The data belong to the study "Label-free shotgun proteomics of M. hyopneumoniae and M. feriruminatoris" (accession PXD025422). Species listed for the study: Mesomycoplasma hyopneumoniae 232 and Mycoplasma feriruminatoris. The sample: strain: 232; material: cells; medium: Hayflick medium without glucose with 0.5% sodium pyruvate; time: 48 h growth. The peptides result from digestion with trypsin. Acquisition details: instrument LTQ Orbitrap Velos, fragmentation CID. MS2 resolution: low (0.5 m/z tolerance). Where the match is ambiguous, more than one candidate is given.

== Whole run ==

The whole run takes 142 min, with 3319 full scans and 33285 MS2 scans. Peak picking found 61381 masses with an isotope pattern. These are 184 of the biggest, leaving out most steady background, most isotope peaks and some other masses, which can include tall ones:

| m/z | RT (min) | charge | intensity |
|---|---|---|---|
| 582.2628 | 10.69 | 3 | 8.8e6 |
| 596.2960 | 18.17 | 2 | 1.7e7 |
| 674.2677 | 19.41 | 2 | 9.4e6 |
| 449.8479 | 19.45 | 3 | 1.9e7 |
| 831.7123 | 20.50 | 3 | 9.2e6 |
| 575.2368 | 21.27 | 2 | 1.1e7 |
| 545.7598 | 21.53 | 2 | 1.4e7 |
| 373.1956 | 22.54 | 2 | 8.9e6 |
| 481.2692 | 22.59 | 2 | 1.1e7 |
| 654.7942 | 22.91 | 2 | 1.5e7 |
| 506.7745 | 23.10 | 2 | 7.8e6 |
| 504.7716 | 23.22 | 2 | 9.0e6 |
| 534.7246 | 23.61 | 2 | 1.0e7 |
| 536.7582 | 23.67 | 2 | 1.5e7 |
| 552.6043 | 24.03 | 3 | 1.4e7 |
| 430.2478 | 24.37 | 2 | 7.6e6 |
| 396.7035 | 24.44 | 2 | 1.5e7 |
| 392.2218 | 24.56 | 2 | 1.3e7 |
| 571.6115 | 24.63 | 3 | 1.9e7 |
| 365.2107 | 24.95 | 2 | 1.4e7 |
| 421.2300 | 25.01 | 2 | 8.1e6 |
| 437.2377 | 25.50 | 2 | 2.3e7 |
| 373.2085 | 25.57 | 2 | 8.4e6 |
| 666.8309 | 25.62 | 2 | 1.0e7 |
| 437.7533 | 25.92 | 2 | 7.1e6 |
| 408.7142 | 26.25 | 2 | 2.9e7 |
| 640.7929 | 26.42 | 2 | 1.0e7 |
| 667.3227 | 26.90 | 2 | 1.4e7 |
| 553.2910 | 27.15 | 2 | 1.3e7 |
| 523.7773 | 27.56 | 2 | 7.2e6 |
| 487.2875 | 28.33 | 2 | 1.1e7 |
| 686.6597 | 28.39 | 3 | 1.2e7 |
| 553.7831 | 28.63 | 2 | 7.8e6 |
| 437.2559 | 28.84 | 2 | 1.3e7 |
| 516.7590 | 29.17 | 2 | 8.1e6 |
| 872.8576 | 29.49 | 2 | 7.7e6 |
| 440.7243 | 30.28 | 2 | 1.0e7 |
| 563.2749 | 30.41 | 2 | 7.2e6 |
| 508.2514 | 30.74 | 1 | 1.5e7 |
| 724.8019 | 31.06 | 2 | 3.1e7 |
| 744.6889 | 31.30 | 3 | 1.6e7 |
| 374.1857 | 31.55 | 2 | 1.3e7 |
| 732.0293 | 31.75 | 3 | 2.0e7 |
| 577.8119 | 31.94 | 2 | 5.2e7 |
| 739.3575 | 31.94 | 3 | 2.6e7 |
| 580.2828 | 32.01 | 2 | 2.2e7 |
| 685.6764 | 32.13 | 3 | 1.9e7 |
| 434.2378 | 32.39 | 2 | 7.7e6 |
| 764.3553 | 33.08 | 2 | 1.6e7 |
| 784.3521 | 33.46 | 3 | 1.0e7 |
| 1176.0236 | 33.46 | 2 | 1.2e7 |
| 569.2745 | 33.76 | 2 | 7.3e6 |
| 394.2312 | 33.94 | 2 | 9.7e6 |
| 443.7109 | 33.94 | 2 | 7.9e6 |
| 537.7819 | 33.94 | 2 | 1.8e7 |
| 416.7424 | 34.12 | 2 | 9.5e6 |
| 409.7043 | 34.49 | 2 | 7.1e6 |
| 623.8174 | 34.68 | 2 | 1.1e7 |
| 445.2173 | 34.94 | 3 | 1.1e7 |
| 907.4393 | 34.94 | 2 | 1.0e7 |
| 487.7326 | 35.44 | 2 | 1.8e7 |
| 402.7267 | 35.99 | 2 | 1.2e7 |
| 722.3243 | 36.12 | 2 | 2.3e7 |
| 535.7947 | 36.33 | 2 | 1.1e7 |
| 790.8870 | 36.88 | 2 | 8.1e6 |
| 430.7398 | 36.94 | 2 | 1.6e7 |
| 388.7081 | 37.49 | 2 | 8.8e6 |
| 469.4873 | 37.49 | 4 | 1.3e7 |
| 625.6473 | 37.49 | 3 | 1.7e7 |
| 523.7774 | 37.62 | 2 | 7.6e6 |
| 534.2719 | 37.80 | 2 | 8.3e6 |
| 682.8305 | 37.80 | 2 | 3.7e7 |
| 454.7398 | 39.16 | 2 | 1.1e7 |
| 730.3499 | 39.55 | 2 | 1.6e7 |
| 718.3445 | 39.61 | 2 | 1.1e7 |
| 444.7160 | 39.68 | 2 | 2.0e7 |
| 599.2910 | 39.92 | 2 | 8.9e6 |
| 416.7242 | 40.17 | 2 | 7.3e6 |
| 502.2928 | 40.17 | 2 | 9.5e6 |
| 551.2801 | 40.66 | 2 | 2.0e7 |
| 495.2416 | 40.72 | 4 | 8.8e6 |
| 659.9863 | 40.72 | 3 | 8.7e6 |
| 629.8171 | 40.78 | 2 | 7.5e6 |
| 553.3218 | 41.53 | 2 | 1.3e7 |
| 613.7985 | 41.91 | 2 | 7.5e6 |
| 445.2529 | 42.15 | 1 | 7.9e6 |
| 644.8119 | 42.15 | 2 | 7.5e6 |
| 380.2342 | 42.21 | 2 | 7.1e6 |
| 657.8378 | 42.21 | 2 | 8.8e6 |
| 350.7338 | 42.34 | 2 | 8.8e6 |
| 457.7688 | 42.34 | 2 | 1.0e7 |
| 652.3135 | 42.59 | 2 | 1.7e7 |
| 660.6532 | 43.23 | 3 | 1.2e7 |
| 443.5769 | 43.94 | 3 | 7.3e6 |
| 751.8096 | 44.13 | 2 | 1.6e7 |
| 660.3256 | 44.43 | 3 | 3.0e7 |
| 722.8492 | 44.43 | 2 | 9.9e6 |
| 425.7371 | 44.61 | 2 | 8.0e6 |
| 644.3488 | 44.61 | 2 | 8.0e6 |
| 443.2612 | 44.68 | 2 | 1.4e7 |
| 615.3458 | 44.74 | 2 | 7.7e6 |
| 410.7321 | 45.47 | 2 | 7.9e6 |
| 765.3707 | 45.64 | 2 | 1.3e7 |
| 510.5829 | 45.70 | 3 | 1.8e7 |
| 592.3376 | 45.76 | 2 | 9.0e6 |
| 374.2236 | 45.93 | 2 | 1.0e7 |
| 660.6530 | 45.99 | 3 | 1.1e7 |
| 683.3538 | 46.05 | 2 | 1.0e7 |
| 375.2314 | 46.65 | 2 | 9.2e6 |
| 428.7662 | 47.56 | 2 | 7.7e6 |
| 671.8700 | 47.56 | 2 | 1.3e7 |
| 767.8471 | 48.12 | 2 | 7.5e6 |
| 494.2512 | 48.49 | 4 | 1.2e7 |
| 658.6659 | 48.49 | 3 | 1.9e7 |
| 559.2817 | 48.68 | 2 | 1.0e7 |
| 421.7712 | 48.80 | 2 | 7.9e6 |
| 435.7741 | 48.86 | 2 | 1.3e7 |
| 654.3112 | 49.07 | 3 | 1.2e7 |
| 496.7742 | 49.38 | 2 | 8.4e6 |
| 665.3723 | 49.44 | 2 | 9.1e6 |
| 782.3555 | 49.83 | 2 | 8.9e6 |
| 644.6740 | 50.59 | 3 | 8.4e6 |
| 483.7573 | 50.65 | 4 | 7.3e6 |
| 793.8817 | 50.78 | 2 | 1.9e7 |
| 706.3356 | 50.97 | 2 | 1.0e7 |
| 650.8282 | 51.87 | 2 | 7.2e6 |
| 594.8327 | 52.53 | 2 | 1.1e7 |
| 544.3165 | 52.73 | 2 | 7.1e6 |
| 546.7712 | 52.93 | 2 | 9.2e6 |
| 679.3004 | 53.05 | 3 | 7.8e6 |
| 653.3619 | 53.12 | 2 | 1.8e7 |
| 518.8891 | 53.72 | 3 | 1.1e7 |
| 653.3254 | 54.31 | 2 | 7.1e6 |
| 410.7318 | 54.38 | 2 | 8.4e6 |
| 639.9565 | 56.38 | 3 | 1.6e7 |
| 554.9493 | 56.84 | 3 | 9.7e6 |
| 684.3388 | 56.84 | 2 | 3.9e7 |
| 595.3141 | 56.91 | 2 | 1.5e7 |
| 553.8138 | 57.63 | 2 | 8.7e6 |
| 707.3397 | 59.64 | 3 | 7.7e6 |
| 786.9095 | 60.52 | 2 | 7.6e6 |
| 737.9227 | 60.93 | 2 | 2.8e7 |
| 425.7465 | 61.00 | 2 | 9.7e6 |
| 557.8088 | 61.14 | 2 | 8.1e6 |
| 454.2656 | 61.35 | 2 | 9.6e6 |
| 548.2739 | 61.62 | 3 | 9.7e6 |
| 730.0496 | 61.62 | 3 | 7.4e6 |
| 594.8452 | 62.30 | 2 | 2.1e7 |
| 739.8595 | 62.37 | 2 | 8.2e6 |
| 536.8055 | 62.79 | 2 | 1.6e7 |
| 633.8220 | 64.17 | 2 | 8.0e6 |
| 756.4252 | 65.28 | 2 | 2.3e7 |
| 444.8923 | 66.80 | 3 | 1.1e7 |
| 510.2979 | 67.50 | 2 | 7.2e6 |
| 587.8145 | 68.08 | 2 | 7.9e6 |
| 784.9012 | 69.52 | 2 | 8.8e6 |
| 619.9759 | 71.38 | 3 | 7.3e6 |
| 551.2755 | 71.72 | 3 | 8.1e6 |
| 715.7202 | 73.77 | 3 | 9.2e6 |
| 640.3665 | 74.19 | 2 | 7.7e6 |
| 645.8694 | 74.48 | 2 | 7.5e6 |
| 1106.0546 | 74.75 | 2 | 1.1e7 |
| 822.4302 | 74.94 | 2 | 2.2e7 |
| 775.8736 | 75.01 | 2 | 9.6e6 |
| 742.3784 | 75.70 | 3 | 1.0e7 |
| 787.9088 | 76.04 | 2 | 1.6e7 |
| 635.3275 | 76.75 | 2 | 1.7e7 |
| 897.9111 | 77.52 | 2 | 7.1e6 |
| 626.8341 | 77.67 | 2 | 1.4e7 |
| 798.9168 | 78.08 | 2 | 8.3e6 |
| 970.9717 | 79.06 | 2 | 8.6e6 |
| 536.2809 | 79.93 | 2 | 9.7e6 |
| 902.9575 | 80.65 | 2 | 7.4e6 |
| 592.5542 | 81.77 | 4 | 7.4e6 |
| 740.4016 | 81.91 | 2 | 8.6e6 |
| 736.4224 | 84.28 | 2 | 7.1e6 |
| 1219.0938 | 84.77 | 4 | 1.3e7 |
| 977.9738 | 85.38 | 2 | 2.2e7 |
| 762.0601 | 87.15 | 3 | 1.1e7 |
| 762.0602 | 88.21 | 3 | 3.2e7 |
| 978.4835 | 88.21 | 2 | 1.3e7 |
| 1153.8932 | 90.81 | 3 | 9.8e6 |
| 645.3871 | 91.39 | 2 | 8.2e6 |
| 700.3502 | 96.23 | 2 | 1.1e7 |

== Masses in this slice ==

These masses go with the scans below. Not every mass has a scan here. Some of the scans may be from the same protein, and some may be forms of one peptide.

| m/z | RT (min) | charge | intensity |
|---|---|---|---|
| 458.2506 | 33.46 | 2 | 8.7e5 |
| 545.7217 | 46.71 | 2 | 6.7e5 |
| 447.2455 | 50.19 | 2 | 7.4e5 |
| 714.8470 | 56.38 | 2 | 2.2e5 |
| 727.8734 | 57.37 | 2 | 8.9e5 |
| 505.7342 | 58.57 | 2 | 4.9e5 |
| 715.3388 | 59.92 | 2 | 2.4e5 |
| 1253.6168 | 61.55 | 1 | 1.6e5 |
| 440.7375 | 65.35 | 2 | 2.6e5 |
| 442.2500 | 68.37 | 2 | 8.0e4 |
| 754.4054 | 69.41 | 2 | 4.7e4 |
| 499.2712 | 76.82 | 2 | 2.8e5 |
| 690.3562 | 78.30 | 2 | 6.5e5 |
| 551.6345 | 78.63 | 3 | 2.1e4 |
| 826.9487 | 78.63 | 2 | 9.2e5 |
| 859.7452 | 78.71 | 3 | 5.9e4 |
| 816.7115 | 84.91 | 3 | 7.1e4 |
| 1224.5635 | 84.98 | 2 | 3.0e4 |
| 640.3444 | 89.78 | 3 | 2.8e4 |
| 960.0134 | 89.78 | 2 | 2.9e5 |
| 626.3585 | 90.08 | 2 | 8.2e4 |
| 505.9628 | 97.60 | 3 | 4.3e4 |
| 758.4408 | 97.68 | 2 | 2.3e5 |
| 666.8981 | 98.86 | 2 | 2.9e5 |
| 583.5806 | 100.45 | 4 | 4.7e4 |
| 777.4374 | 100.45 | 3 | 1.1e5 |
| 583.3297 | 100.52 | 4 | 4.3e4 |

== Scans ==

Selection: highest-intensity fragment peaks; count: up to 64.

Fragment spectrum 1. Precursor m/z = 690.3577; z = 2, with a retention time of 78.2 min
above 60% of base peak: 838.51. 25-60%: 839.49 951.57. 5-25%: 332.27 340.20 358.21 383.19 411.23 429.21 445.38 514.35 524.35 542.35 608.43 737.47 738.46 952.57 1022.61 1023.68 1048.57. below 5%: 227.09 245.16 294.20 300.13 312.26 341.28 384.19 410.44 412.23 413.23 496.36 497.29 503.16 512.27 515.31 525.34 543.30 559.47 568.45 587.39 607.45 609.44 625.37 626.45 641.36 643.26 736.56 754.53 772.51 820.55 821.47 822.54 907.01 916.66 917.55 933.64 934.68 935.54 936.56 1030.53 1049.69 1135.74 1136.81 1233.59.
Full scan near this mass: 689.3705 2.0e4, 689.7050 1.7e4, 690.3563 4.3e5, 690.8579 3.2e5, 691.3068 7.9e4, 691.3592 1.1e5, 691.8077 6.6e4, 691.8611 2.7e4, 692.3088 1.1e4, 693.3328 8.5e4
First choice: EDLAITEYLGQK, 99%
Source protein: Probable cytosol aminopeptidase (pepA, Q600J3, Mesomycoplasma hyopneumoniae)
Peak annotations: 332.27 is y_3, 445.38 is y_4, 608.43 is y_5, 737.47 is y_6, 838.51 is y_7, 951.57 is y_8, 1022.61 is y_9, 1135.74 is y_10, 568.45 is y_10++, 245.16 is b_2, 358.21 is b_3, 429.21 is b_4, 542.35 is b_5, 643.26 is b_6, 935.54 is b_8, 1048.57 is b_9, 821.47 is y_7-NH3, 227.09 is b_2-H2O, 340.20 is b_3-H2O, 411.23 is b_4-H2O, 524.35 is b_5-H2O, 625.37 is b_6-H2O, 754.53 is b_7-H2O, 917.55 is b_8-H2O, 1030.53 is b_9-H2O, 514.35 is a_5, 525.34 is b_5-H2O isotope, 543.30 is b_5 isotope, 609.44 is y_5 isotope, 626.45 is b_6-H2O isotope, 738.46 is y_6 isotope, 839.49 is y_7 isotope, 936.56 is b_8 isotope, 952.57 is y_8 isotope, 1023.68 is y_9 isotope, 1049.69 is b_9 isotope, 1136.81 is y_10 isotope

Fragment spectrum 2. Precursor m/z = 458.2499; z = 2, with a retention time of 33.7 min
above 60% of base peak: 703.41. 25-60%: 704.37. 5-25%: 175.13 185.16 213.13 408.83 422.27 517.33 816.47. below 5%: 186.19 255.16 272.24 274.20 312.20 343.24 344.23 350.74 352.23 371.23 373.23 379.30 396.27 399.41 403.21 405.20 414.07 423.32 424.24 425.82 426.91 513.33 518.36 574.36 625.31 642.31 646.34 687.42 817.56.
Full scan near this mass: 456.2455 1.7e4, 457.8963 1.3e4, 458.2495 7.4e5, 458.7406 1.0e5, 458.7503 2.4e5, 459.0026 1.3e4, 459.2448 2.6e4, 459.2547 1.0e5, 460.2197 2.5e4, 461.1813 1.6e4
First choice: VLGENEVR, 99%
Source protein: Probable cytosol aminopeptidase (pepA, Q600J3, Mesomycoplasma hyopneumoniae)
Peak annotations: 175.13 is y_1, 274.20 is y_2, 403.21 is y_3, 517.33 is y_4, 646.34 is y_5, 703.41 is y_6, 816.47 is y_7, 408.83 is y_7++, 213.13 is b_2, 399.41 is b_4, 513.33 is b_5, 642.31 is b_6, 343.24 is y_6-H2O++, 185.16 is a_2, 371.23 is a_4, 518.36 is y_4 isotope, 704.37 is y_6 isotope, 817.56 is y_7 isotope

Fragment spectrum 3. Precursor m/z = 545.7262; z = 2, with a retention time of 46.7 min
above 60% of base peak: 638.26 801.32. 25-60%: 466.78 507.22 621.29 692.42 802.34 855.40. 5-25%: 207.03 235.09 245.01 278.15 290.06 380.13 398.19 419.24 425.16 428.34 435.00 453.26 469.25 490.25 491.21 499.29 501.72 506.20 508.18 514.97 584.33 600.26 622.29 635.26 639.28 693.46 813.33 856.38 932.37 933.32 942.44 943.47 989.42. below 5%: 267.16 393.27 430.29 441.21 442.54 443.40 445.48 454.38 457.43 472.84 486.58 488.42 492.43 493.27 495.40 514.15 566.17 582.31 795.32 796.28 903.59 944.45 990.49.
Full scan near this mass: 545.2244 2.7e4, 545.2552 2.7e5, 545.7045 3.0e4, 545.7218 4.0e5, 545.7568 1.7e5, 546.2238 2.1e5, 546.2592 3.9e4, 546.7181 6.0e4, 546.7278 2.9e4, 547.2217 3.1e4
First choice: TGMYMNDMK, 90%
Source protein: Probable cytosol aminopeptidase (pepA, Q600J3, Mesomycoplasma hyopneumoniae)
Peak annotations: 278.15 is y_2, 393.27 is y_3, 507.22 is y_4, 638.26 is y_5, 801.32 is y_6, 932.37 is y_7, 466.78 is y_7++, 989.42 is y_8, 290.06 is b_3, 453.26 is b_4, 584.33 is b_5, 813.33 is b_7, 490.25 is y_4-NH3, 566.17 is b_5-H2O, 795.32 is b_7-H2O, 425.16 is a_4, 491.21 is y_4-NH3 isotope, 508.18 is y_4 isotope, 639.28 is y_5 isotope, 802.34 is y_6 isotope, 933.32 is y_7 isotope, 990.49 is y_8 isotope

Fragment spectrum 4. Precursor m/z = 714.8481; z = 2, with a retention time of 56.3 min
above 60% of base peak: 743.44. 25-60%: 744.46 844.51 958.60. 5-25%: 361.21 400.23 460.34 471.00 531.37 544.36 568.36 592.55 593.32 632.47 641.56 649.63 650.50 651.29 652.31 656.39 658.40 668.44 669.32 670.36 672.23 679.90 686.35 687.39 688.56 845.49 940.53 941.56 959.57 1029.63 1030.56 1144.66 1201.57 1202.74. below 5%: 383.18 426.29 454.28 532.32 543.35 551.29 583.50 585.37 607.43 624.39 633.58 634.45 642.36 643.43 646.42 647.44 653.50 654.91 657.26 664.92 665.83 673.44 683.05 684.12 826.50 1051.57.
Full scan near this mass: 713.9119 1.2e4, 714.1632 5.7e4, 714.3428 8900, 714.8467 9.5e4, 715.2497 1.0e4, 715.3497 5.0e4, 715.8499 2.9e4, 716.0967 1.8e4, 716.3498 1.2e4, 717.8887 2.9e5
First choice: LNGDANTPDAVWR, 99%
Source protein: Probable cytosol aminopeptidase (pepA, Q600J3, Mesomycoplasma hyopneumoniae)
Peak annotations: 361.21 is y_2, 460.34 is y_3, 531.37 is y_4, 646.42 is y_5, 743.44 is y_6, 844.51 is y_7, 958.60 is y_8, 1029.63 is y_9, 1144.66 is y_10, 1201.57 is y_11, 400.23 is b_4, 585.37 is b_6, 686.35 is b_7, 826.50 is y_7-H2O, 940.53 is y_8-H2O, 592.55 is y_11-H2O++, 383.18 is b_4-NH3, 454.28 is b_5-NH3, 568.36 is b_6-NH3, 668.44 is b_7-H2O, 669.32 is b_7-NH3, 1051.57 is b_11-NH3, 532.32 is y_4 isotope, 670.36 is b_7-NH3 isotope, 744.46 is y_6 isotope, 845.49 is y_7 isotope, 959.57 is y_8 isotope, 1030.56 is y_9 isotope, 1202.74 is y_11 isotope

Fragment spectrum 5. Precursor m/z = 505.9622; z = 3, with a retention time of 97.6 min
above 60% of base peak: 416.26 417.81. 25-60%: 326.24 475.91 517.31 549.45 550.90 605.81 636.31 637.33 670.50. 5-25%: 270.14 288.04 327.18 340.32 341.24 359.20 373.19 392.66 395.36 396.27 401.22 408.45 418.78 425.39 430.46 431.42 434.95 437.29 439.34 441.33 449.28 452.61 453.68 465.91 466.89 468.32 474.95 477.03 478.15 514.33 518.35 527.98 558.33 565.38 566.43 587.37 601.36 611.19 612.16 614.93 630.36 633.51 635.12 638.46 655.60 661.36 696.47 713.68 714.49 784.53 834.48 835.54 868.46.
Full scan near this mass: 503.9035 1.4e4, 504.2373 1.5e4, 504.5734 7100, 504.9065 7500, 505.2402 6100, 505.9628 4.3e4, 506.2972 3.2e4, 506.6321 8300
First choice: ASEIISIATLTGAIR, 99%
Source protein: Probable cytosol aminopeptidase (pepA, Q600J3, Mesomycoplasma hyopneumoniae)
Peak annotations: 359.20 is y_3, 416.26 is y_4, 517.31 is y_5, 630.36 is y_6, 558.33 is y_11++, 288.04 is b_3, 401.22 is b_4, 514.33 is b_5, 601.36 is b_6, 550.90 is b_11++, 868.46 is b_9-H2O, 434.95 is b_9-H2O++, 373.19 is a_4, 614.93 is y_12++ or b_13++, 518.35 is y_5 isotope

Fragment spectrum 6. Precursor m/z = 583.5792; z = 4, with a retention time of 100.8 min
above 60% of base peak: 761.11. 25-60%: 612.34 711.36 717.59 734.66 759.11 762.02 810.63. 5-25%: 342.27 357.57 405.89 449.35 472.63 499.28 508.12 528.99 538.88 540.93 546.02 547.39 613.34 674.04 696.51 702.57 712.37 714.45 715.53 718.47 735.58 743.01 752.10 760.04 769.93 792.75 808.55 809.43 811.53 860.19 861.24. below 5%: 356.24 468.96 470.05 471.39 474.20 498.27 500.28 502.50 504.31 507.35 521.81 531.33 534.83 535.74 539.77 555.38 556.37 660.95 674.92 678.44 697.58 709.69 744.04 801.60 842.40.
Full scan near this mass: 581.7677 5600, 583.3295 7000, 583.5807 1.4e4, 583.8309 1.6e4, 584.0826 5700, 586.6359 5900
First choice: NRDILVVSSYLDELKPIIDK picked at isotope +1, 90%
Source protein: Probable cytosol aminopeptidase (pepA, Q600J3, Mesomycoplasma hyopneumoniae)
Peak annotations: 674.04 is y_11++, 717.59 is y_12++, 761.11 is y_13++, 540.93 is y_14+++, 860.19 is y_15++, 499.28 is b_4, 612.34 is b_5, 711.36 is b_6, 405.89 is b_7++, 808.55 is y_7-H2O, 810.63 is y_14++ or b_7, 500.28 is b_4 isotope, 613.34 is b_5 isotope, 712.37 is b_6 isotope

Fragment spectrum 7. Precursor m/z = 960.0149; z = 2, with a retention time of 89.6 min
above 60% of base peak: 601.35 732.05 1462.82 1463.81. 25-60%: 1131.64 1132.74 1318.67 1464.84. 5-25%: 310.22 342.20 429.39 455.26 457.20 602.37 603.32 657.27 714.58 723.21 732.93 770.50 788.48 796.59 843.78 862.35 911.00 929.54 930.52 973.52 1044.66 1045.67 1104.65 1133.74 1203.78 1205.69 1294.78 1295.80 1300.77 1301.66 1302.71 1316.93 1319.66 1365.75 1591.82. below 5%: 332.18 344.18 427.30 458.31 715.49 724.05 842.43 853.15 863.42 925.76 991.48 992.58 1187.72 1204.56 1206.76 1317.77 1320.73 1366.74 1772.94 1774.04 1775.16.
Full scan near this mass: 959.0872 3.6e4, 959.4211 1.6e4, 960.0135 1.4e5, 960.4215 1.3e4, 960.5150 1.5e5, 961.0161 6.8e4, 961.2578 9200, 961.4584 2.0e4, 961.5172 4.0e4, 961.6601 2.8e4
First choice: ITIEPAYSDSQIPMLIK, 99%
Source protein: Probable cytosol aminopeptidase (pepA, Q600J3, Mesomycoplasma hyopneumoniae)
Peak annotations: 601.35 is y_5, 714.58 is y_6, 842.43 is y_7, 929.54 is y_8, 1044.66 is y_9, 1131.64 is y_10, 1294.78 is y_11, 1365.75 is y_12, 1462.82 is y_13, 732.05 is y_13++, 1591.82 is y_14, 796.59 is y_14++, 853.15 is y_15++, 457.20 is b_4, 788.48 is b_7, 1205.69 is b_11, 1318.67 is b_12, 1772.94 is b_16, 310.22 is b_3-H2O, 770.50 is b_7-H2O, 1187.72 is b_11-H2O, 1300.77 is b_12-H2O, 429.39 is a_4, 458.31 is b_4 isotope, 602.37 is y_5 isotope, 715.49 is y_6 isotope, 930.52 is y_8 isotope, 1045.67 is y_9 isotope, 1132.74 is y_10 isotope, 1206.76 is b_11 isotope, 1295.80 is y_11 isotope, 1319.66 is b_12 isotope, 1366.74 is y_12 isotope, 1463.81 is y_13 isotope, 1774.04 is b_16 isotope

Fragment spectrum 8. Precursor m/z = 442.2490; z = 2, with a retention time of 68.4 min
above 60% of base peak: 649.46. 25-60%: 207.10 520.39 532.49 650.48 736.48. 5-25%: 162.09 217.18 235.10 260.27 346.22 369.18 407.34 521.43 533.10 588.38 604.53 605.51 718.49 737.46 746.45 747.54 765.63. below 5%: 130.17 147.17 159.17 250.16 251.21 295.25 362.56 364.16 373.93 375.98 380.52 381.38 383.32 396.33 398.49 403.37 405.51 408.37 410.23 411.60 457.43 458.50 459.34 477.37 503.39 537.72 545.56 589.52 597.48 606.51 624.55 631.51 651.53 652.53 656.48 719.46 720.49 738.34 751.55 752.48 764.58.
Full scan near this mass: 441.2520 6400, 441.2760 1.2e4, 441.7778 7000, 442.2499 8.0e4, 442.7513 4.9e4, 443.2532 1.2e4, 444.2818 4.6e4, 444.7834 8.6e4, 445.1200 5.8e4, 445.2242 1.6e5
First choice: FSEIFIK, 99%
Source protein: Probable cytosol aminopeptidase (pepA, Q600J3, Mesomycoplasma hyopneumoniae)
Peak annotations: 147.17 is y_1, 260.27 is y_2, 407.34 is y_3, 520.39 is y_4, 649.46 is y_5, 736.48 is y_6, 235.10 is b_2, 364.16 is b_3, 477.37 is b_4, 737.46 is b_6, 130.17 is y_1-NH3, 503.39 is y_4-NH3, 631.51 is y_5-H2O, 718.49 is y_6-H2O, 217.18 is b_2-H2O, 346.22 is b_3-H2O, 459.34 is b_4-H2O, 207.10 is a_2, 408.37 is y_3 isotope, 521.43 is y_4 isotope, 650.48 is y_5 isotope, 738.34 is b_6 isotope

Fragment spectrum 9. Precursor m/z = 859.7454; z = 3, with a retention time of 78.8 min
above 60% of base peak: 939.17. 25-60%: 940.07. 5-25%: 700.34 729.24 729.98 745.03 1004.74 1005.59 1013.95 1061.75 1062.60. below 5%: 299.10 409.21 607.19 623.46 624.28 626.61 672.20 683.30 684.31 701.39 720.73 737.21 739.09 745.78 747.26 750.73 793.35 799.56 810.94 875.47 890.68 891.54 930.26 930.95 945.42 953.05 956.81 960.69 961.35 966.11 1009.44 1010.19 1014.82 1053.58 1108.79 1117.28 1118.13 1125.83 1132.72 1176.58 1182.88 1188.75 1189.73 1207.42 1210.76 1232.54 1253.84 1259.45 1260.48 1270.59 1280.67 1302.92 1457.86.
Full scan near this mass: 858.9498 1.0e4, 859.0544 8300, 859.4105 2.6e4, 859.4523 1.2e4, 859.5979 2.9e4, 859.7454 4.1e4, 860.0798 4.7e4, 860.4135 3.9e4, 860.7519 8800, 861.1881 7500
First choice: YYQNMPPNMASSEFLASEIQKK picked at isotope +1, 75%; or YYQNMPPNMASSEFLASEIQ[+0.9840]KK, 5%
Deamidation and a 13C precursor both add about 1 Da.
Source protein: Probable cytosol aminopeptidase (pepA, Q600J3, Mesomycoplasma hyopneumoniae)
Peak annotations for the leading candidate: 890.68 is y_16++, 939.17 is y_17++, 626.61 is y_17+++, 1004.74 is y_18++, 1061.75 is y_19++, 1125.83 is y_20++, 700.34 is b_5, 683.30 is b_5-NH3, 701.39 is b_5 isotope

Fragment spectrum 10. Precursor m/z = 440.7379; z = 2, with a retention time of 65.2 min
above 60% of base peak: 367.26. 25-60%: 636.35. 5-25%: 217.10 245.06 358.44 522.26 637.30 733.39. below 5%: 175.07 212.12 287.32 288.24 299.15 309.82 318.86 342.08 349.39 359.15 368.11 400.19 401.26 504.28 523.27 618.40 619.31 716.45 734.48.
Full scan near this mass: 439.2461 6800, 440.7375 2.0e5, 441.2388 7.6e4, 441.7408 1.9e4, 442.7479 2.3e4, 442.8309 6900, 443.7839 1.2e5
First choice: FPNSFLR, 90%
Source protein: Probable cytosol aminopeptidase (pepA, Q600J3, Mesomycoplasma hyopneumoniae)
Peak annotations: 175.07 is y_1, 288.24 is y_2, 522.26 is y_4, 636.35 is y_5, 733.39 is y_6, 367.26 is y_6++, 245.06 is b_2, 359.15 is b_3, 504.28 is y_4-H2O, 619.31 is y_5-NH3, 309.82 is y_5-H2O++, 716.45 is y_6-NH3, 358.44 is y_6-H2O++, 342.08 is b_3-NH3, 217.10 is a_2, 523.27 is y_4 isotope, 637.30 is y_5 isotope, 734.48 is y_6 isotope

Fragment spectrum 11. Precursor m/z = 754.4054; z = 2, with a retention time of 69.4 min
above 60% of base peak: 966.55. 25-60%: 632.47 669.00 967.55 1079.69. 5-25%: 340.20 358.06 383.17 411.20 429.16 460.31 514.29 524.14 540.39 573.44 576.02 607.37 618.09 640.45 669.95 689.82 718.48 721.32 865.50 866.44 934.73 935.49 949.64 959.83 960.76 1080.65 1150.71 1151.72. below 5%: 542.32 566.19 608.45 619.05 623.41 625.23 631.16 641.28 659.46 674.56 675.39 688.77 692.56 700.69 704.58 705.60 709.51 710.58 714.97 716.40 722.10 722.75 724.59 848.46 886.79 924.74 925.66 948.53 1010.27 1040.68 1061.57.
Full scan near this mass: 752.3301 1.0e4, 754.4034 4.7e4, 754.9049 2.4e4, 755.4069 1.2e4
Relative to scan 1, the neutral mass is about 128.10 Da heavier. The peaks in common include that scan's b_3, b_4, b_5 and b_8. Moved by the same mass: that scan's y_3 to 460.31 (y_4 here), y_4 to 573.44 (y_5 here), y_6 to 865.50 (y_7 here), y_7 to 966.55 (y_8 here), y_8 to 1079.69 (y_9 here).
First choice: EDLAITEYLGQKK, 99%
Source protein: Probable cytosol aminopeptidase (pepA, Q600J3, Mesomycoplasma hyopneumoniae)
Peak annotations: 460.31 is y_4, 573.44 is y_5, 865.50 is y_7, 966.55 is y_8, 1079.69 is y_9, 540.39 is y_9++, 1150.71 is y_10, 576.02 is y_10++, 632.47 is y_11++, 358.06 is b_3, 429.16 is b_4, 542.32 is b_5, 935.49 is b_8, 718.48 is y_6-H2O, 848.46 is y_7-NH3, 948.53 is y_8-H2O, 1061.57 is y_9-H2O, 340.20 is b_3-H2O, 411.20 is b_4-H2O, 514.29 is a_5, 866.44 is y_7 isotope, 967.55 is y_8 isotope, 1080.65 is y_9 isotope, 1151.72 is y_10 isotope

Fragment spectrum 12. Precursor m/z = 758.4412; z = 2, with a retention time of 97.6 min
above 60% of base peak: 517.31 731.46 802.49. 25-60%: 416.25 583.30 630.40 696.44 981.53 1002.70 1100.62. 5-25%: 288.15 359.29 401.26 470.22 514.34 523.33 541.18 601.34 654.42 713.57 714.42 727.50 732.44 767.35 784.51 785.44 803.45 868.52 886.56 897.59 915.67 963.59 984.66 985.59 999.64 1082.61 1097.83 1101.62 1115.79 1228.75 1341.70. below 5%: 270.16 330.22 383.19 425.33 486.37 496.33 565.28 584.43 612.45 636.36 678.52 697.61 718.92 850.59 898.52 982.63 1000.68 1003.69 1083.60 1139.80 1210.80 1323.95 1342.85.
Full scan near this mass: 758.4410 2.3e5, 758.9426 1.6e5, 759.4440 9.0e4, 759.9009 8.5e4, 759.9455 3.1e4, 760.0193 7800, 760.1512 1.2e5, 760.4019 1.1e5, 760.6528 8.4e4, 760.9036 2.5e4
The same neutral mass as scan 5, in a different charge state and at about the same time. The peaks in common include that scan's b_4, b_5, b_6, y_3, y_4, y_5 and y_6.
First choice: ASEIISIATLTGAIR, 99%
Source protein: Probable cytosol aminopeptidase (pepA, Q600J3, Mesomycoplasma hyopneumoniae)
Peak annotations: 359.29 is y_3, 416.25 is y_4, 517.31 is y_5, 630.40 is y_6, 731.46 is y_7, 802.49 is y_8, 915.67 is y_9, 1002.70 is y_10, 1115.79 is y_11, 1228.75 is y_12, 401.26 is b_4, 514.34 is b_5, 601.34 is b_6, 714.42 is b_7, 886.56 is b_9, 999.64 is b_10, 1100.62 is b_11, 1341.70 is b_14, 612.45 is y_6-H2O, 784.51 is y_8-H2O, 897.59 is y_9-H2O, 984.66 is y_10-H2O, 1097.83 is y_11-H2O, 383.19 is b_4-H2O, 496.33 is b_5-H2O, 583.30 is b_6-H2O, 696.44 is b_7-H2O, 767.35 is b_8-H2O, 868.52 is b_9-H2O, 981.53 is b_10-H2O, 1082.61 is b_11-H2O, 486.37 is a_5, 584.43 is b_6-H2O isotope, 697.61 is b_7-H2O isotope, 732.44 is y_7 isotope, 803.45 is y_8 isotope, 982.63 is b_10-H2O isotope, 1000.68 is b_10 isotope, 1003.69 is y_10 isotope, 1083.60 is b_11-H2O isotope, 1101.62 is b_11 isotope, 1342.85 is b_14 isotope

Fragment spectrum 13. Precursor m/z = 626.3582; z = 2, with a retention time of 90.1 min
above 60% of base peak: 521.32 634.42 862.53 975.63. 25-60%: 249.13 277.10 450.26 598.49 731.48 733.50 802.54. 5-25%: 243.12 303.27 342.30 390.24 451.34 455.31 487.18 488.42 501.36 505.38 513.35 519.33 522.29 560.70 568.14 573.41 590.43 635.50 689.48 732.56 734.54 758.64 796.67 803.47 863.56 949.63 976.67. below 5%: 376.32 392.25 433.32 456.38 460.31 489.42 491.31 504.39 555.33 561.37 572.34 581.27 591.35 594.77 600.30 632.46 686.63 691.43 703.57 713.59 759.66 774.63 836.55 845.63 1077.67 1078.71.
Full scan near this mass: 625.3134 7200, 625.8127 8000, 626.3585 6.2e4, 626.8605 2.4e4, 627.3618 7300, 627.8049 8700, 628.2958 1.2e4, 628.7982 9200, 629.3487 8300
First choice: YLIEVIAFQR, 99%
Source protein: Probable cytosol aminopeptidase (pepA, Q600J3, Mesomycoplasma hyopneumoniae)
Peak annotations: 303.27 is y_2, 450.26 is y_3, 521.32 is y_4, 634.42 is y_5, 733.50 is y_6, 862.53 is y_7, 975.63 is y_8, 488.42 is y_8++, 277.10 is b_2, 390.24 is b_3, 519.33 is b_4, 731.48 is b_6, 802.54 is b_7, 949.63 is b_8, 1077.67 is b_9, 433.32 is y_3-NH3, 504.39 is y_4-NH3, 501.36 is b_4-H2O, 600.30 is b_5-H2O, 713.59 is b_6-H2O, 249.13 is a_2, 491.31 is a_4, 590.43 is a_5, 451.34 is y_3 isotope, 522.29 is y_4 isotope, 635.50 is y_5 isotope, 732.56 is b_6 isotope, 734.54 is y_6 isotope, 803.47 is b_7 isotope, 863.56 is y_7 isotope, 976.67 is y_8 isotope, 1078.71 is b_9 isotope

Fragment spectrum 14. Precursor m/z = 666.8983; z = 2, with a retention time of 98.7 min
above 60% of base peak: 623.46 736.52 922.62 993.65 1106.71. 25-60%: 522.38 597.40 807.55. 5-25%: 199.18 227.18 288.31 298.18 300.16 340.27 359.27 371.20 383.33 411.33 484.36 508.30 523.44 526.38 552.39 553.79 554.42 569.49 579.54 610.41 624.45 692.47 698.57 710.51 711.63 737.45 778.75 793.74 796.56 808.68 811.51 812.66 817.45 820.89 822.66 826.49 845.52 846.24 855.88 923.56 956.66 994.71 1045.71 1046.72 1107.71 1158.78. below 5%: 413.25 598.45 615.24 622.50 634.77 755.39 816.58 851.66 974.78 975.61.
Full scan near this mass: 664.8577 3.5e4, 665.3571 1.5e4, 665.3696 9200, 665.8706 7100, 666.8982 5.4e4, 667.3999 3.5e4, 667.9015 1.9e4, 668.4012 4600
First choice: LILADAITYAIR, 99%
Source protein: Probable cytosol aminopeptidase (pepA, Q600J3, Mesomycoplasma hyopneumoniae)
Peak annotations: 288.31 is y_2, 359.27 is y_3, 522.38 is y_4, 623.46 is y_5, 736.52 is y_6, 807.55 is y_7, 922.62 is y_8, 993.65 is y_9, 1106.71 is y_10, 553.79 is y_10++, 610.41 is y_11++, 227.18 is b_2, 340.27 is b_3, 411.33 is b_4, 526.38 is b_5, 597.40 is b_6, 710.51 is b_7, 811.51 is b_8, 1045.71 is b_10, 1158.78 is b_11, 508.30 is b_5-H2O, 579.54 is b_6-H2O, 692.47 is b_7-H2O, 956.66 is b_9-H2O, 199.18 is a_2, 383.33 is a_4, 569.49 is a_6, 523.44 is y_4 isotope, 598.45 is b_6 isotope, 624.45 is y_5 isotope, 711.63 is b_7 isotope, 737.45 is y_6 isotope, 808.68 is y_7 isotope, 812.66 is b_8 isotope, 923.56 is y_8 isotope, 994.71 is y_9 isotope, 1046.72 is b_10 isotope, 1107.71 is y_10 isotope

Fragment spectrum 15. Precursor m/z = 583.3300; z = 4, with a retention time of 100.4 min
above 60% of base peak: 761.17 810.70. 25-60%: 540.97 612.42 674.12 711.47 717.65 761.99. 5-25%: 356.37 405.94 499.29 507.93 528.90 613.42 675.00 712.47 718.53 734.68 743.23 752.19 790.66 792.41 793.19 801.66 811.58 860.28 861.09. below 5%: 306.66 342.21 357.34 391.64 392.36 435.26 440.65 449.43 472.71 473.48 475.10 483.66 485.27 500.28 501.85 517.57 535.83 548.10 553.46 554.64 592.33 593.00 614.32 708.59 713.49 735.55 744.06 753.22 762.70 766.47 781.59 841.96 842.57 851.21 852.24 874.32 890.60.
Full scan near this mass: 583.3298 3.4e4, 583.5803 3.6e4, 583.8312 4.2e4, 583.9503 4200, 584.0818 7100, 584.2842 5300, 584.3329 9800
First choice: NRDILVVSSYLDELKPIIDK, 99%
Source protein: Probable cytosol aminopeptidase (pepA, Q600J3, Mesomycoplasma hyopneumoniae)
Peak annotations: 674.12 is y_11++, 717.65 is y_12++, 761.17 is y_13++, 507.93 is y_13+++, 810.70 is y_14++, 540.97 is y_14+++, 860.28 is y_15++, 499.29 is b_4, 612.42 is b_5, 711.47 is b_6, 356.37 is b_6++, 405.94 is b_7++, 500.28 is b_4 isotope, 613.42 is b_5 isotope, 712.47 is b_6 isotope

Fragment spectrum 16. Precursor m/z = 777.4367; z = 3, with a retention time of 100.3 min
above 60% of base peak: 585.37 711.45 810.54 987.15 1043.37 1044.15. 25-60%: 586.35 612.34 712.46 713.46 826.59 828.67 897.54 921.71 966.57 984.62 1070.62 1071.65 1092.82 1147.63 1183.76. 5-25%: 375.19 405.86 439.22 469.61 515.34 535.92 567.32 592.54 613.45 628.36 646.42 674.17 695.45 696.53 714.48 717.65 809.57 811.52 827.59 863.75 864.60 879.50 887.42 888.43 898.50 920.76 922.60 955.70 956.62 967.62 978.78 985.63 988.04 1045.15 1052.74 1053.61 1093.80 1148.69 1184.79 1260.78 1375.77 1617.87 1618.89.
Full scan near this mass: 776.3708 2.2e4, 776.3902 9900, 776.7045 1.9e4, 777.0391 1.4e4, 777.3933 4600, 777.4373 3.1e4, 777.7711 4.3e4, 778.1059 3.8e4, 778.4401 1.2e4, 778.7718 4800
Same neutral mass as scan 15, at another charge and at about the same time. Shared peaks include that scan's b_5, b_6, b_7++, y_11++ and y_12++.
First choice: NRDILVVSSYLDELKPIIDK, 99%
Source protein: Probable cytosol aminopeptidase (pepA, Q600J3, Mesomycoplasma hyopneumoniae)
Peak annotations: 375.19 is y_3, 585.37 is y_5, 713.46 is y_6, 826.59 is y_7, 955.70 is y_8, 1070.62 is y_9, 535.92 is y_9++, 1183.76 is y_10, 592.54 is y_10++, 674.17 is y_11++, 717.65 is y_12++, 612.34 is b_5, 711.45 is b_6, 405.86 is b_7++, 897.54 is b_8, 984.62 is b_9, 1147.63 is b_10, 1260.78 is b_11, 1375.77 is b_12, 1617.87 is b_14, 978.78 is b_17++, 1092.82 is b_19++, 695.45 is y_6-H2O, 1053.61 is y_9-NH3, 879.50 is b_8-H2O, 966.57 is b_9-H2O, 809.57 is b_14++ or y_7-NH3, 810.54 is b_7 or y_14++, 586.35 is y_5 isotope, 613.45 is b_5 isotope, 712.46 is b_6 isotope, 714.48 is y_6 isotope, 827.59 is y_7 isotope, 898.50 is b_8 isotope, 967.62 is b_9-H2O isotope, 985.63 is b_9 isotope, 1071.65 is y_9 isotope, 1148.69 is b_10 isotope, 1184.79 is y_10 isotope, 1618.89 is b_14 isotope

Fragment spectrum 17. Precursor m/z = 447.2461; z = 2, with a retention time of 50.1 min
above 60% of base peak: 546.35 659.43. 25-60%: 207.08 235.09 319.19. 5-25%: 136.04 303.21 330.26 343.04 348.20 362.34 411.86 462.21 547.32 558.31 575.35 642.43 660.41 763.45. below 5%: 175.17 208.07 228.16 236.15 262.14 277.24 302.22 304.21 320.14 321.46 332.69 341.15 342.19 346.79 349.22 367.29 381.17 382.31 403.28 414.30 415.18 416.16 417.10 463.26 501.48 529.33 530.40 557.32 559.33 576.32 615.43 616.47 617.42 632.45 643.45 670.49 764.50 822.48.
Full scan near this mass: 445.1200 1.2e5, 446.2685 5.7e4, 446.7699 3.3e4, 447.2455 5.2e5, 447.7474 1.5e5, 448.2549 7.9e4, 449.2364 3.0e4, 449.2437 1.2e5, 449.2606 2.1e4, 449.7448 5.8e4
First choice: AYINLGSR, 99%
Source protein: Probable cytosol aminopeptidase (pepA, Q600J3, Mesomycoplasma hyopneumoniae)
Peak annotations: 262.14 is y_2, 319.19 is y_3, 546.35 is y_5, 659.43 is y_6, 411.86 is y_7++, 235.09 is b_2, 348.20 is b_3, 462.21 is b_4, 575.35 is b_5, 632.45 is b_6, 415.18 is y_4-NH3, 529.33 is y_5-NH3, 642.43 is y_6-NH3, 558.31 is b_5-NH3, 615.43 is b_6-NH3, 207.08 is a_2, 330.26 is b_3-H2O or y_6++, 136.04 is imm Y, 463.26 is b_4 isotope, 547.32 is y_5 isotope, 559.33 is b_5-NH3 isotope, 576.32 is b_5 isotope, 643.45 is y_6-NH3 isotope, 660.41 is y_6 isotope

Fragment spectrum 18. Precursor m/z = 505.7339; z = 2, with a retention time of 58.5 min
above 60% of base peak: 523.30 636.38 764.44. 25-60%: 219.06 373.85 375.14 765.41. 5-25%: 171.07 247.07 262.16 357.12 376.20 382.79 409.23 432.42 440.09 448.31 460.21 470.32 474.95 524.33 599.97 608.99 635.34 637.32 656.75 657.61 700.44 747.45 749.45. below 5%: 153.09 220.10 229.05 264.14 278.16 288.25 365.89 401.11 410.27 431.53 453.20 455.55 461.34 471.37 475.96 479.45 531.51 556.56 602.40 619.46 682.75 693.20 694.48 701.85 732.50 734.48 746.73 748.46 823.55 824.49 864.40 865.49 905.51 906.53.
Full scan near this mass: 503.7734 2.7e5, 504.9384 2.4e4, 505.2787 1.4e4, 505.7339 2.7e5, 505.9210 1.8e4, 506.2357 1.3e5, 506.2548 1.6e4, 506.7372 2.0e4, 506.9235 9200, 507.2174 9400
First choice: DMQINFDK, 99%
Source protein: Probable cytosol aminopeptidase (pepA, Q600J3, Mesomycoplasma hyopneumoniae)
Peak annotations: 262.16 is y_2, 409.23 is y_3, 523.30 is y_4, 636.38 is y_5, 764.44 is y_6, 382.79 is y_6++, 448.31 is y_7++, 247.07 is b_2, 375.14 is b_3, 602.40 is b_5, 749.45 is b_6, 864.40 is b_7, 747.45 is y_6-NH3, 373.85 is y_6-H2O++, 229.05 is b_2-H2O, 357.12 is b_3-H2O, 470.32 is b_4-H2O, 219.06 is a_2, 460.21 is a_4, 376.20 is b_3 isotope, 410.27 is y_3 isotope, 524.33 is y_4 isotope, 637.32 is y_5 isotope, 748.46 is y_6-NH3 isotope, 765.41 is y_6 isotope, 865.49 is b_7 isotope

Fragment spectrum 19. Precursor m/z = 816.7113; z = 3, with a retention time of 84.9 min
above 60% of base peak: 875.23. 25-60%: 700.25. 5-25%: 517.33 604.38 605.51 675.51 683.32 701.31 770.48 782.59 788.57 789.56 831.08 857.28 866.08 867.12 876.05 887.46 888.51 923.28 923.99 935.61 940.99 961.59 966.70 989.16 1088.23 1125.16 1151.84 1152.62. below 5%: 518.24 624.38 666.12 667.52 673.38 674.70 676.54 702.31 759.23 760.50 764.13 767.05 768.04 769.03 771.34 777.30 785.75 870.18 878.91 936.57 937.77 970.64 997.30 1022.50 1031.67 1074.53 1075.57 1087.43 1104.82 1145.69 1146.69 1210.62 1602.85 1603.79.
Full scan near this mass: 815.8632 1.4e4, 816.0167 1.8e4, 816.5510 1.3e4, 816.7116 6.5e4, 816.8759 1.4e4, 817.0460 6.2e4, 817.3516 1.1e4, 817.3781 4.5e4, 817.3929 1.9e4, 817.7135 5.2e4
First choice: YYQNMPPNMASSEFLASEIQK, 90%
Source protein: Probable cytosol aminopeptidase (pepA, Q600J3, Mesomycoplasma hyopneumoniae)
Peak annotations: 517.33 is y_4, 604.38 is y_5, 675.51 is y_6, 788.57 is y_7, 935.61 is y_8, 875.23 is y_16++, 700.25 is b_5, 1210.62 is b_10, 831.08 is b_14++, 887.46 is b_15++, 923.28 is b_16++, 966.70 is b_17++, 770.48 is y_7-H2O, 866.08 is y_16-H2O++, 683.32 is b_5-NH3, 1151.84 is b_20++ or y_10, 605.51 is y_5 isotope, 676.54 is y_6 isotope, 701.31 is b_5 isotope, 771.34 is y_7-H2O isotope, 936.57 is y_8 isotope

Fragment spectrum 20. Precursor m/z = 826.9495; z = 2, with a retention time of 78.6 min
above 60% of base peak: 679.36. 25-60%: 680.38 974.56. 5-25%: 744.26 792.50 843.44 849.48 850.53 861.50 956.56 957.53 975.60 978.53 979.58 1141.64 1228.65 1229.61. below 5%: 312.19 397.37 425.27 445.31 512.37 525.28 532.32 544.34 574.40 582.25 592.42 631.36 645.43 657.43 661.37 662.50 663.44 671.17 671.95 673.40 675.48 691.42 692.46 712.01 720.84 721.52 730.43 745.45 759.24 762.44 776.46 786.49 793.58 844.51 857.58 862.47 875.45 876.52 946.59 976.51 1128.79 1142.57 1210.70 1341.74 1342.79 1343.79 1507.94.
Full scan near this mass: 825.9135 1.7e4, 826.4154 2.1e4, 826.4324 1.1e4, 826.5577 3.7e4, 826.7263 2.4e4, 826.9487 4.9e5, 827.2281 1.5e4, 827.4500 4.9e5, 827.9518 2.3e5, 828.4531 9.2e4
First choice: LVVISYEGLPGSQYK, 99%
Source protein: Probable cytosol aminopeptidase (pepA, Q600J3, Mesomycoplasma hyopneumoniae)
Peak annotations: 525.28 is y_4, 582.25 is y_5, 679.36 is y_6, 792.50 is y_7, 849.48 is y_8, 978.53 is y_9, 1141.64 is y_10, 1228.65 is y_11, 1341.74 is y_12, 720.84 is y_13++, 312.19 is b_3, 512.37 is b_5, 675.48 is b_6, 861.50 is b_8, 974.56 is b_9, 661.37 is y_6-H2O, 657.43 is b_6-H2O, 786.49 is b_7-H2O, 843.44 is b_8-H2O, 956.56 is b_9-H2O, 946.59 is a_9, 662.50 is y_6-H2O isotope, 680.38 is y_6 isotope, 793.58 is y_7 isotope, 850.53 is y_8 isotope, 862.47 is b_8 isotope, 957.53 is b_9-H2O isotope, 975.60 is b_9 isotope, 979.58 is y_9 isotope, 1142.57 is y_10 isotope, 1229.61 is y_11 isotope, 1342.79 is y_12 isotope

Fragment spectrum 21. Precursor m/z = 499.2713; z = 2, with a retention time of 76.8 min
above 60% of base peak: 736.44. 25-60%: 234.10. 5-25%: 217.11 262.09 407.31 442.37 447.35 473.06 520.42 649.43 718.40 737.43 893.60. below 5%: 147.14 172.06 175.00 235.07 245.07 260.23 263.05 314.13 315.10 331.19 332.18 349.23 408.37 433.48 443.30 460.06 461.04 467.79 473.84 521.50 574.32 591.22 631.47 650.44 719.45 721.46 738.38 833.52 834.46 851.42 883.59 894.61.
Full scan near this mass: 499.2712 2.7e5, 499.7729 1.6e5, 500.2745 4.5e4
Relative to scan 8, the neutral mass is about 114.04 Da heavier. The peaks in common include scan 8's y_1, y_2, y_3, y_4, y_5 and y_6. Moved by the same mass: that scan's b_6 to 851.42 (b_7 here).
First choice: NFSEIFIK, 99%
Source protein: Probable cytosol aminopeptidase (pepA, Q600J3, Mesomycoplasma hyopneumoniae)
Peak annotations: 147.14 is y_1, 260.23 is y_2, 407.31 is y_3, 520.42 is y_4, 649.43 is y_5, 736.44 is y_6, 442.37 is y_7++, 262.09 is b_2, 851.42 is b_7, 718.40 is y_6-H2O, 245.07 is b_2-NH3, 331.19 is b_3-H2O, 460.06 is b_4-H2O, 834.46 is b_7-NH3, 234.10 is a_2, 408.37 is y_3 isotope, 521.50 is y_4 isotope, 650.44 is y_5 isotope, 737.43 is y_6 isotope

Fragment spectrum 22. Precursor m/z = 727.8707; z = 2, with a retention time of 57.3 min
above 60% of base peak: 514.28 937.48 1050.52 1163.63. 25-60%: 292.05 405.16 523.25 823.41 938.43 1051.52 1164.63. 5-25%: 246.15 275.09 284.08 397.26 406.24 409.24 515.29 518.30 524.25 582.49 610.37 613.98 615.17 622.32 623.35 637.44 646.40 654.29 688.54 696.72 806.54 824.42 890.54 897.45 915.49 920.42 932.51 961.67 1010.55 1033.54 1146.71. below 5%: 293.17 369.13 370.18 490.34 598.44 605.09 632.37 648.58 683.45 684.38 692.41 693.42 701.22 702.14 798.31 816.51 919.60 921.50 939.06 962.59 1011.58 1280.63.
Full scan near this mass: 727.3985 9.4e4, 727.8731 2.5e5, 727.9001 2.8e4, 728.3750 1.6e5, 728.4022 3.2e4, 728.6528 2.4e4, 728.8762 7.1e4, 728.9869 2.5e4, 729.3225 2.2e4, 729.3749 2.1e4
First choice: YQIINNSVNYAR, 99%
Source protein: Probable cytosol aminopeptidase (pepA, Q600J3, Mesomycoplasma hyopneumoniae)
Peak annotations: 246.15 is y_2, 409.24 is y_3, 523.25 is y_4, 622.32 is y_5, 823.41 is y_7, 937.48 is y_8, 1050.52 is y_9, 1163.63 is y_10, 582.49 is y_10++, 646.40 is y_11++, 292.05 is b_2, 405.16 is b_3, 518.30 is b_4, 632.37 is b_5, 932.51 is b_8, 1280.63 is b_11, 692.41 is y_6-NH3, 920.42 is y_8-NH3, 1033.54 is y_9-NH3, 275.09 is b_2-NH3, 816.51 is b_7-NH3, 915.49 is b_8-NH3, 490.34 is a_4, 406.24 is b_3 isotope, 524.25 is y_4 isotope, 623.35 is y_5 isotope, 824.42 is y_7 isotope, 921.50 is y_8-NH3 isotope, 938.43 is y_8 isotope, 1051.52 is y_9 isotope, 1164.63 is y_10 isotope

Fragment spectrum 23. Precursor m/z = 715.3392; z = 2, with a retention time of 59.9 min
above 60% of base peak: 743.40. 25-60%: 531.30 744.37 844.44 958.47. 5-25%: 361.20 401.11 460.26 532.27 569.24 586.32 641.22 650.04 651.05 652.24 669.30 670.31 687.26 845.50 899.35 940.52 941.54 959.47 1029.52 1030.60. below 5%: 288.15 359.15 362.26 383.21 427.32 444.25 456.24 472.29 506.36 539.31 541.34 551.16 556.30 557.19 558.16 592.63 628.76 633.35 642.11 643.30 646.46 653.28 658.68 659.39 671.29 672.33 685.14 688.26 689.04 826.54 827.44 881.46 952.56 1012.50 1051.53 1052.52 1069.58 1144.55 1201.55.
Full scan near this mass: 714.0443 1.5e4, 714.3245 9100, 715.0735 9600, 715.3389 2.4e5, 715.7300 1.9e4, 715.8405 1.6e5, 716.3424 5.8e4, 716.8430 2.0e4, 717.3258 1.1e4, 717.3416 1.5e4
Against scan 4, this peptide measures about 0.98 Da heavier. Recurring here: that scan's y_4, y_5, y_6, y_7, y_8, y_9, y_10 and y_11.
First choice: LN[+0.9840]GDANTPDAVWR, 98%
Source protein: Probable cytosol aminopeptidase (pepA, Q600J3, Mesomycoplasma hyopneumoniae)
Peak annotations: 361.20 is y_2, 460.26 is y_3, 531.30 is y_4, 646.46 is y_5, 743.40 is y_6, 844.44 is y_7, 958.47 is y_8, 1029.52 is y_9, 1144.55 is y_10, 1201.55 is y_11, 401.11 is b_4, 472.29 is b_5, 586.32 is b_6, 687.26 is b_7, 899.35 is b_9, 1069.58 is b_11, 940.52 is y_8-H2O, 1012.50 is y_9-NH3, 650.04 is y_12-H2O++, 383.21 is b_4-H2O, 569.24 is b_6-NH3, 669.30 is b_7-H2O, 670.31 is b_7-NH3, 881.46 is b_9-H2O, 1051.53 is b_11-H2O, 1052.52 is b_11-NH3, 444.25 is a_5, 362.26 is y_2 isotope, 532.27 is y_4 isotope, 671.29 is b_7-NH3 isotope, 744.37 is y_6 isotope, 845.50 is y_7 isotope, 959.47 is y_8 isotope, 1030.60 is y_9 isotope

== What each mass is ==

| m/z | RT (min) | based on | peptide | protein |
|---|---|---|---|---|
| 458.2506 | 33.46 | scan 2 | VLGENEVR | pepA |
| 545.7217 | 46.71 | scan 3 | TGMYMNDMK | pepA |
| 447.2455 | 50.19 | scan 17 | AYINLGSR | pepA |
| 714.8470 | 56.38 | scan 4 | LNGDANTPDAVWR | pepA |
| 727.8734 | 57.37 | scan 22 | YQIINNSVNYAR | pepA |
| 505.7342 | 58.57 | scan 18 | DMQINFDK | pepA |
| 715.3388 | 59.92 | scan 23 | LN[+0.9840]GDANTPDAVWR | pepA |
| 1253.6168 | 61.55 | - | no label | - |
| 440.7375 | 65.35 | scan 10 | FPNSFLR | pepA |
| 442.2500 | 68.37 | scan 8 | FSEIFIK | pepA |
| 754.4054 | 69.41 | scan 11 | EDLAITEYLGQKK | pepA |
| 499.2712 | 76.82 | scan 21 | NFSEIFIK | pepA |
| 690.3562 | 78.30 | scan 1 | EDLAITEYLGQK | pepA |
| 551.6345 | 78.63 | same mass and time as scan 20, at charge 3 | LVVISYEGLPGSQYK | pepA |
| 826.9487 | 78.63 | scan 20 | LVVISYEGLPGSQYK | pepA |
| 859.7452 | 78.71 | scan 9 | YYQNMPPNMASSEFLASEIQKK picked at isotope +1 (uncertain) | pepA |
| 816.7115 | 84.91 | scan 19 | YYQNMPPNMASSEFLASEIQK | pepA |
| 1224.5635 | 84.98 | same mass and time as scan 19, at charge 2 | YYQNMPPNMASSEFLASEIQK | pepA |
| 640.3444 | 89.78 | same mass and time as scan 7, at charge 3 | ITIEPAYSDSQIPMLIK | pepA |
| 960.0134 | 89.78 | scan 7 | ITIEPAYSDSQIPMLIK | pepA |
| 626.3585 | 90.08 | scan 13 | YLIEVIAFQR | pepA |
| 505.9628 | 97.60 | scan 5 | ASEIISIATLTGAIR | pepA |
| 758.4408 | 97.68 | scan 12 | ASEIISIATLTGAIR | pepA |
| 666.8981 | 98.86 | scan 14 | LILADAITYAIR | pepA |
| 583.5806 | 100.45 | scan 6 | NRDILVVSSYLDELKPIIDK picked at isotope +1 | pepA |
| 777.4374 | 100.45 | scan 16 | NRDILVVSSYLDELKPIIDK | pepA |
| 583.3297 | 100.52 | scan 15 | NRDILVVSSYLDELKPIIDK | pepA |

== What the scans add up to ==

- Scans 1, 2, 3, 4, 5, 6, 7, 8, 9, 10, 11, 12, 13, 14, 15, 16, 17, 18, 19, 20, 21, 22 and 23: 19 peptides of Probable cytosol aminopeptidase (pepA, Q600J3, Mesomycoplasma hyopneumoniae). These scans cover residues 3-10, 20-57, 79-103, 120-173, 184-191, 211-225, 244-252, 288-300, 318-329 and 333-347 of its 459 residues.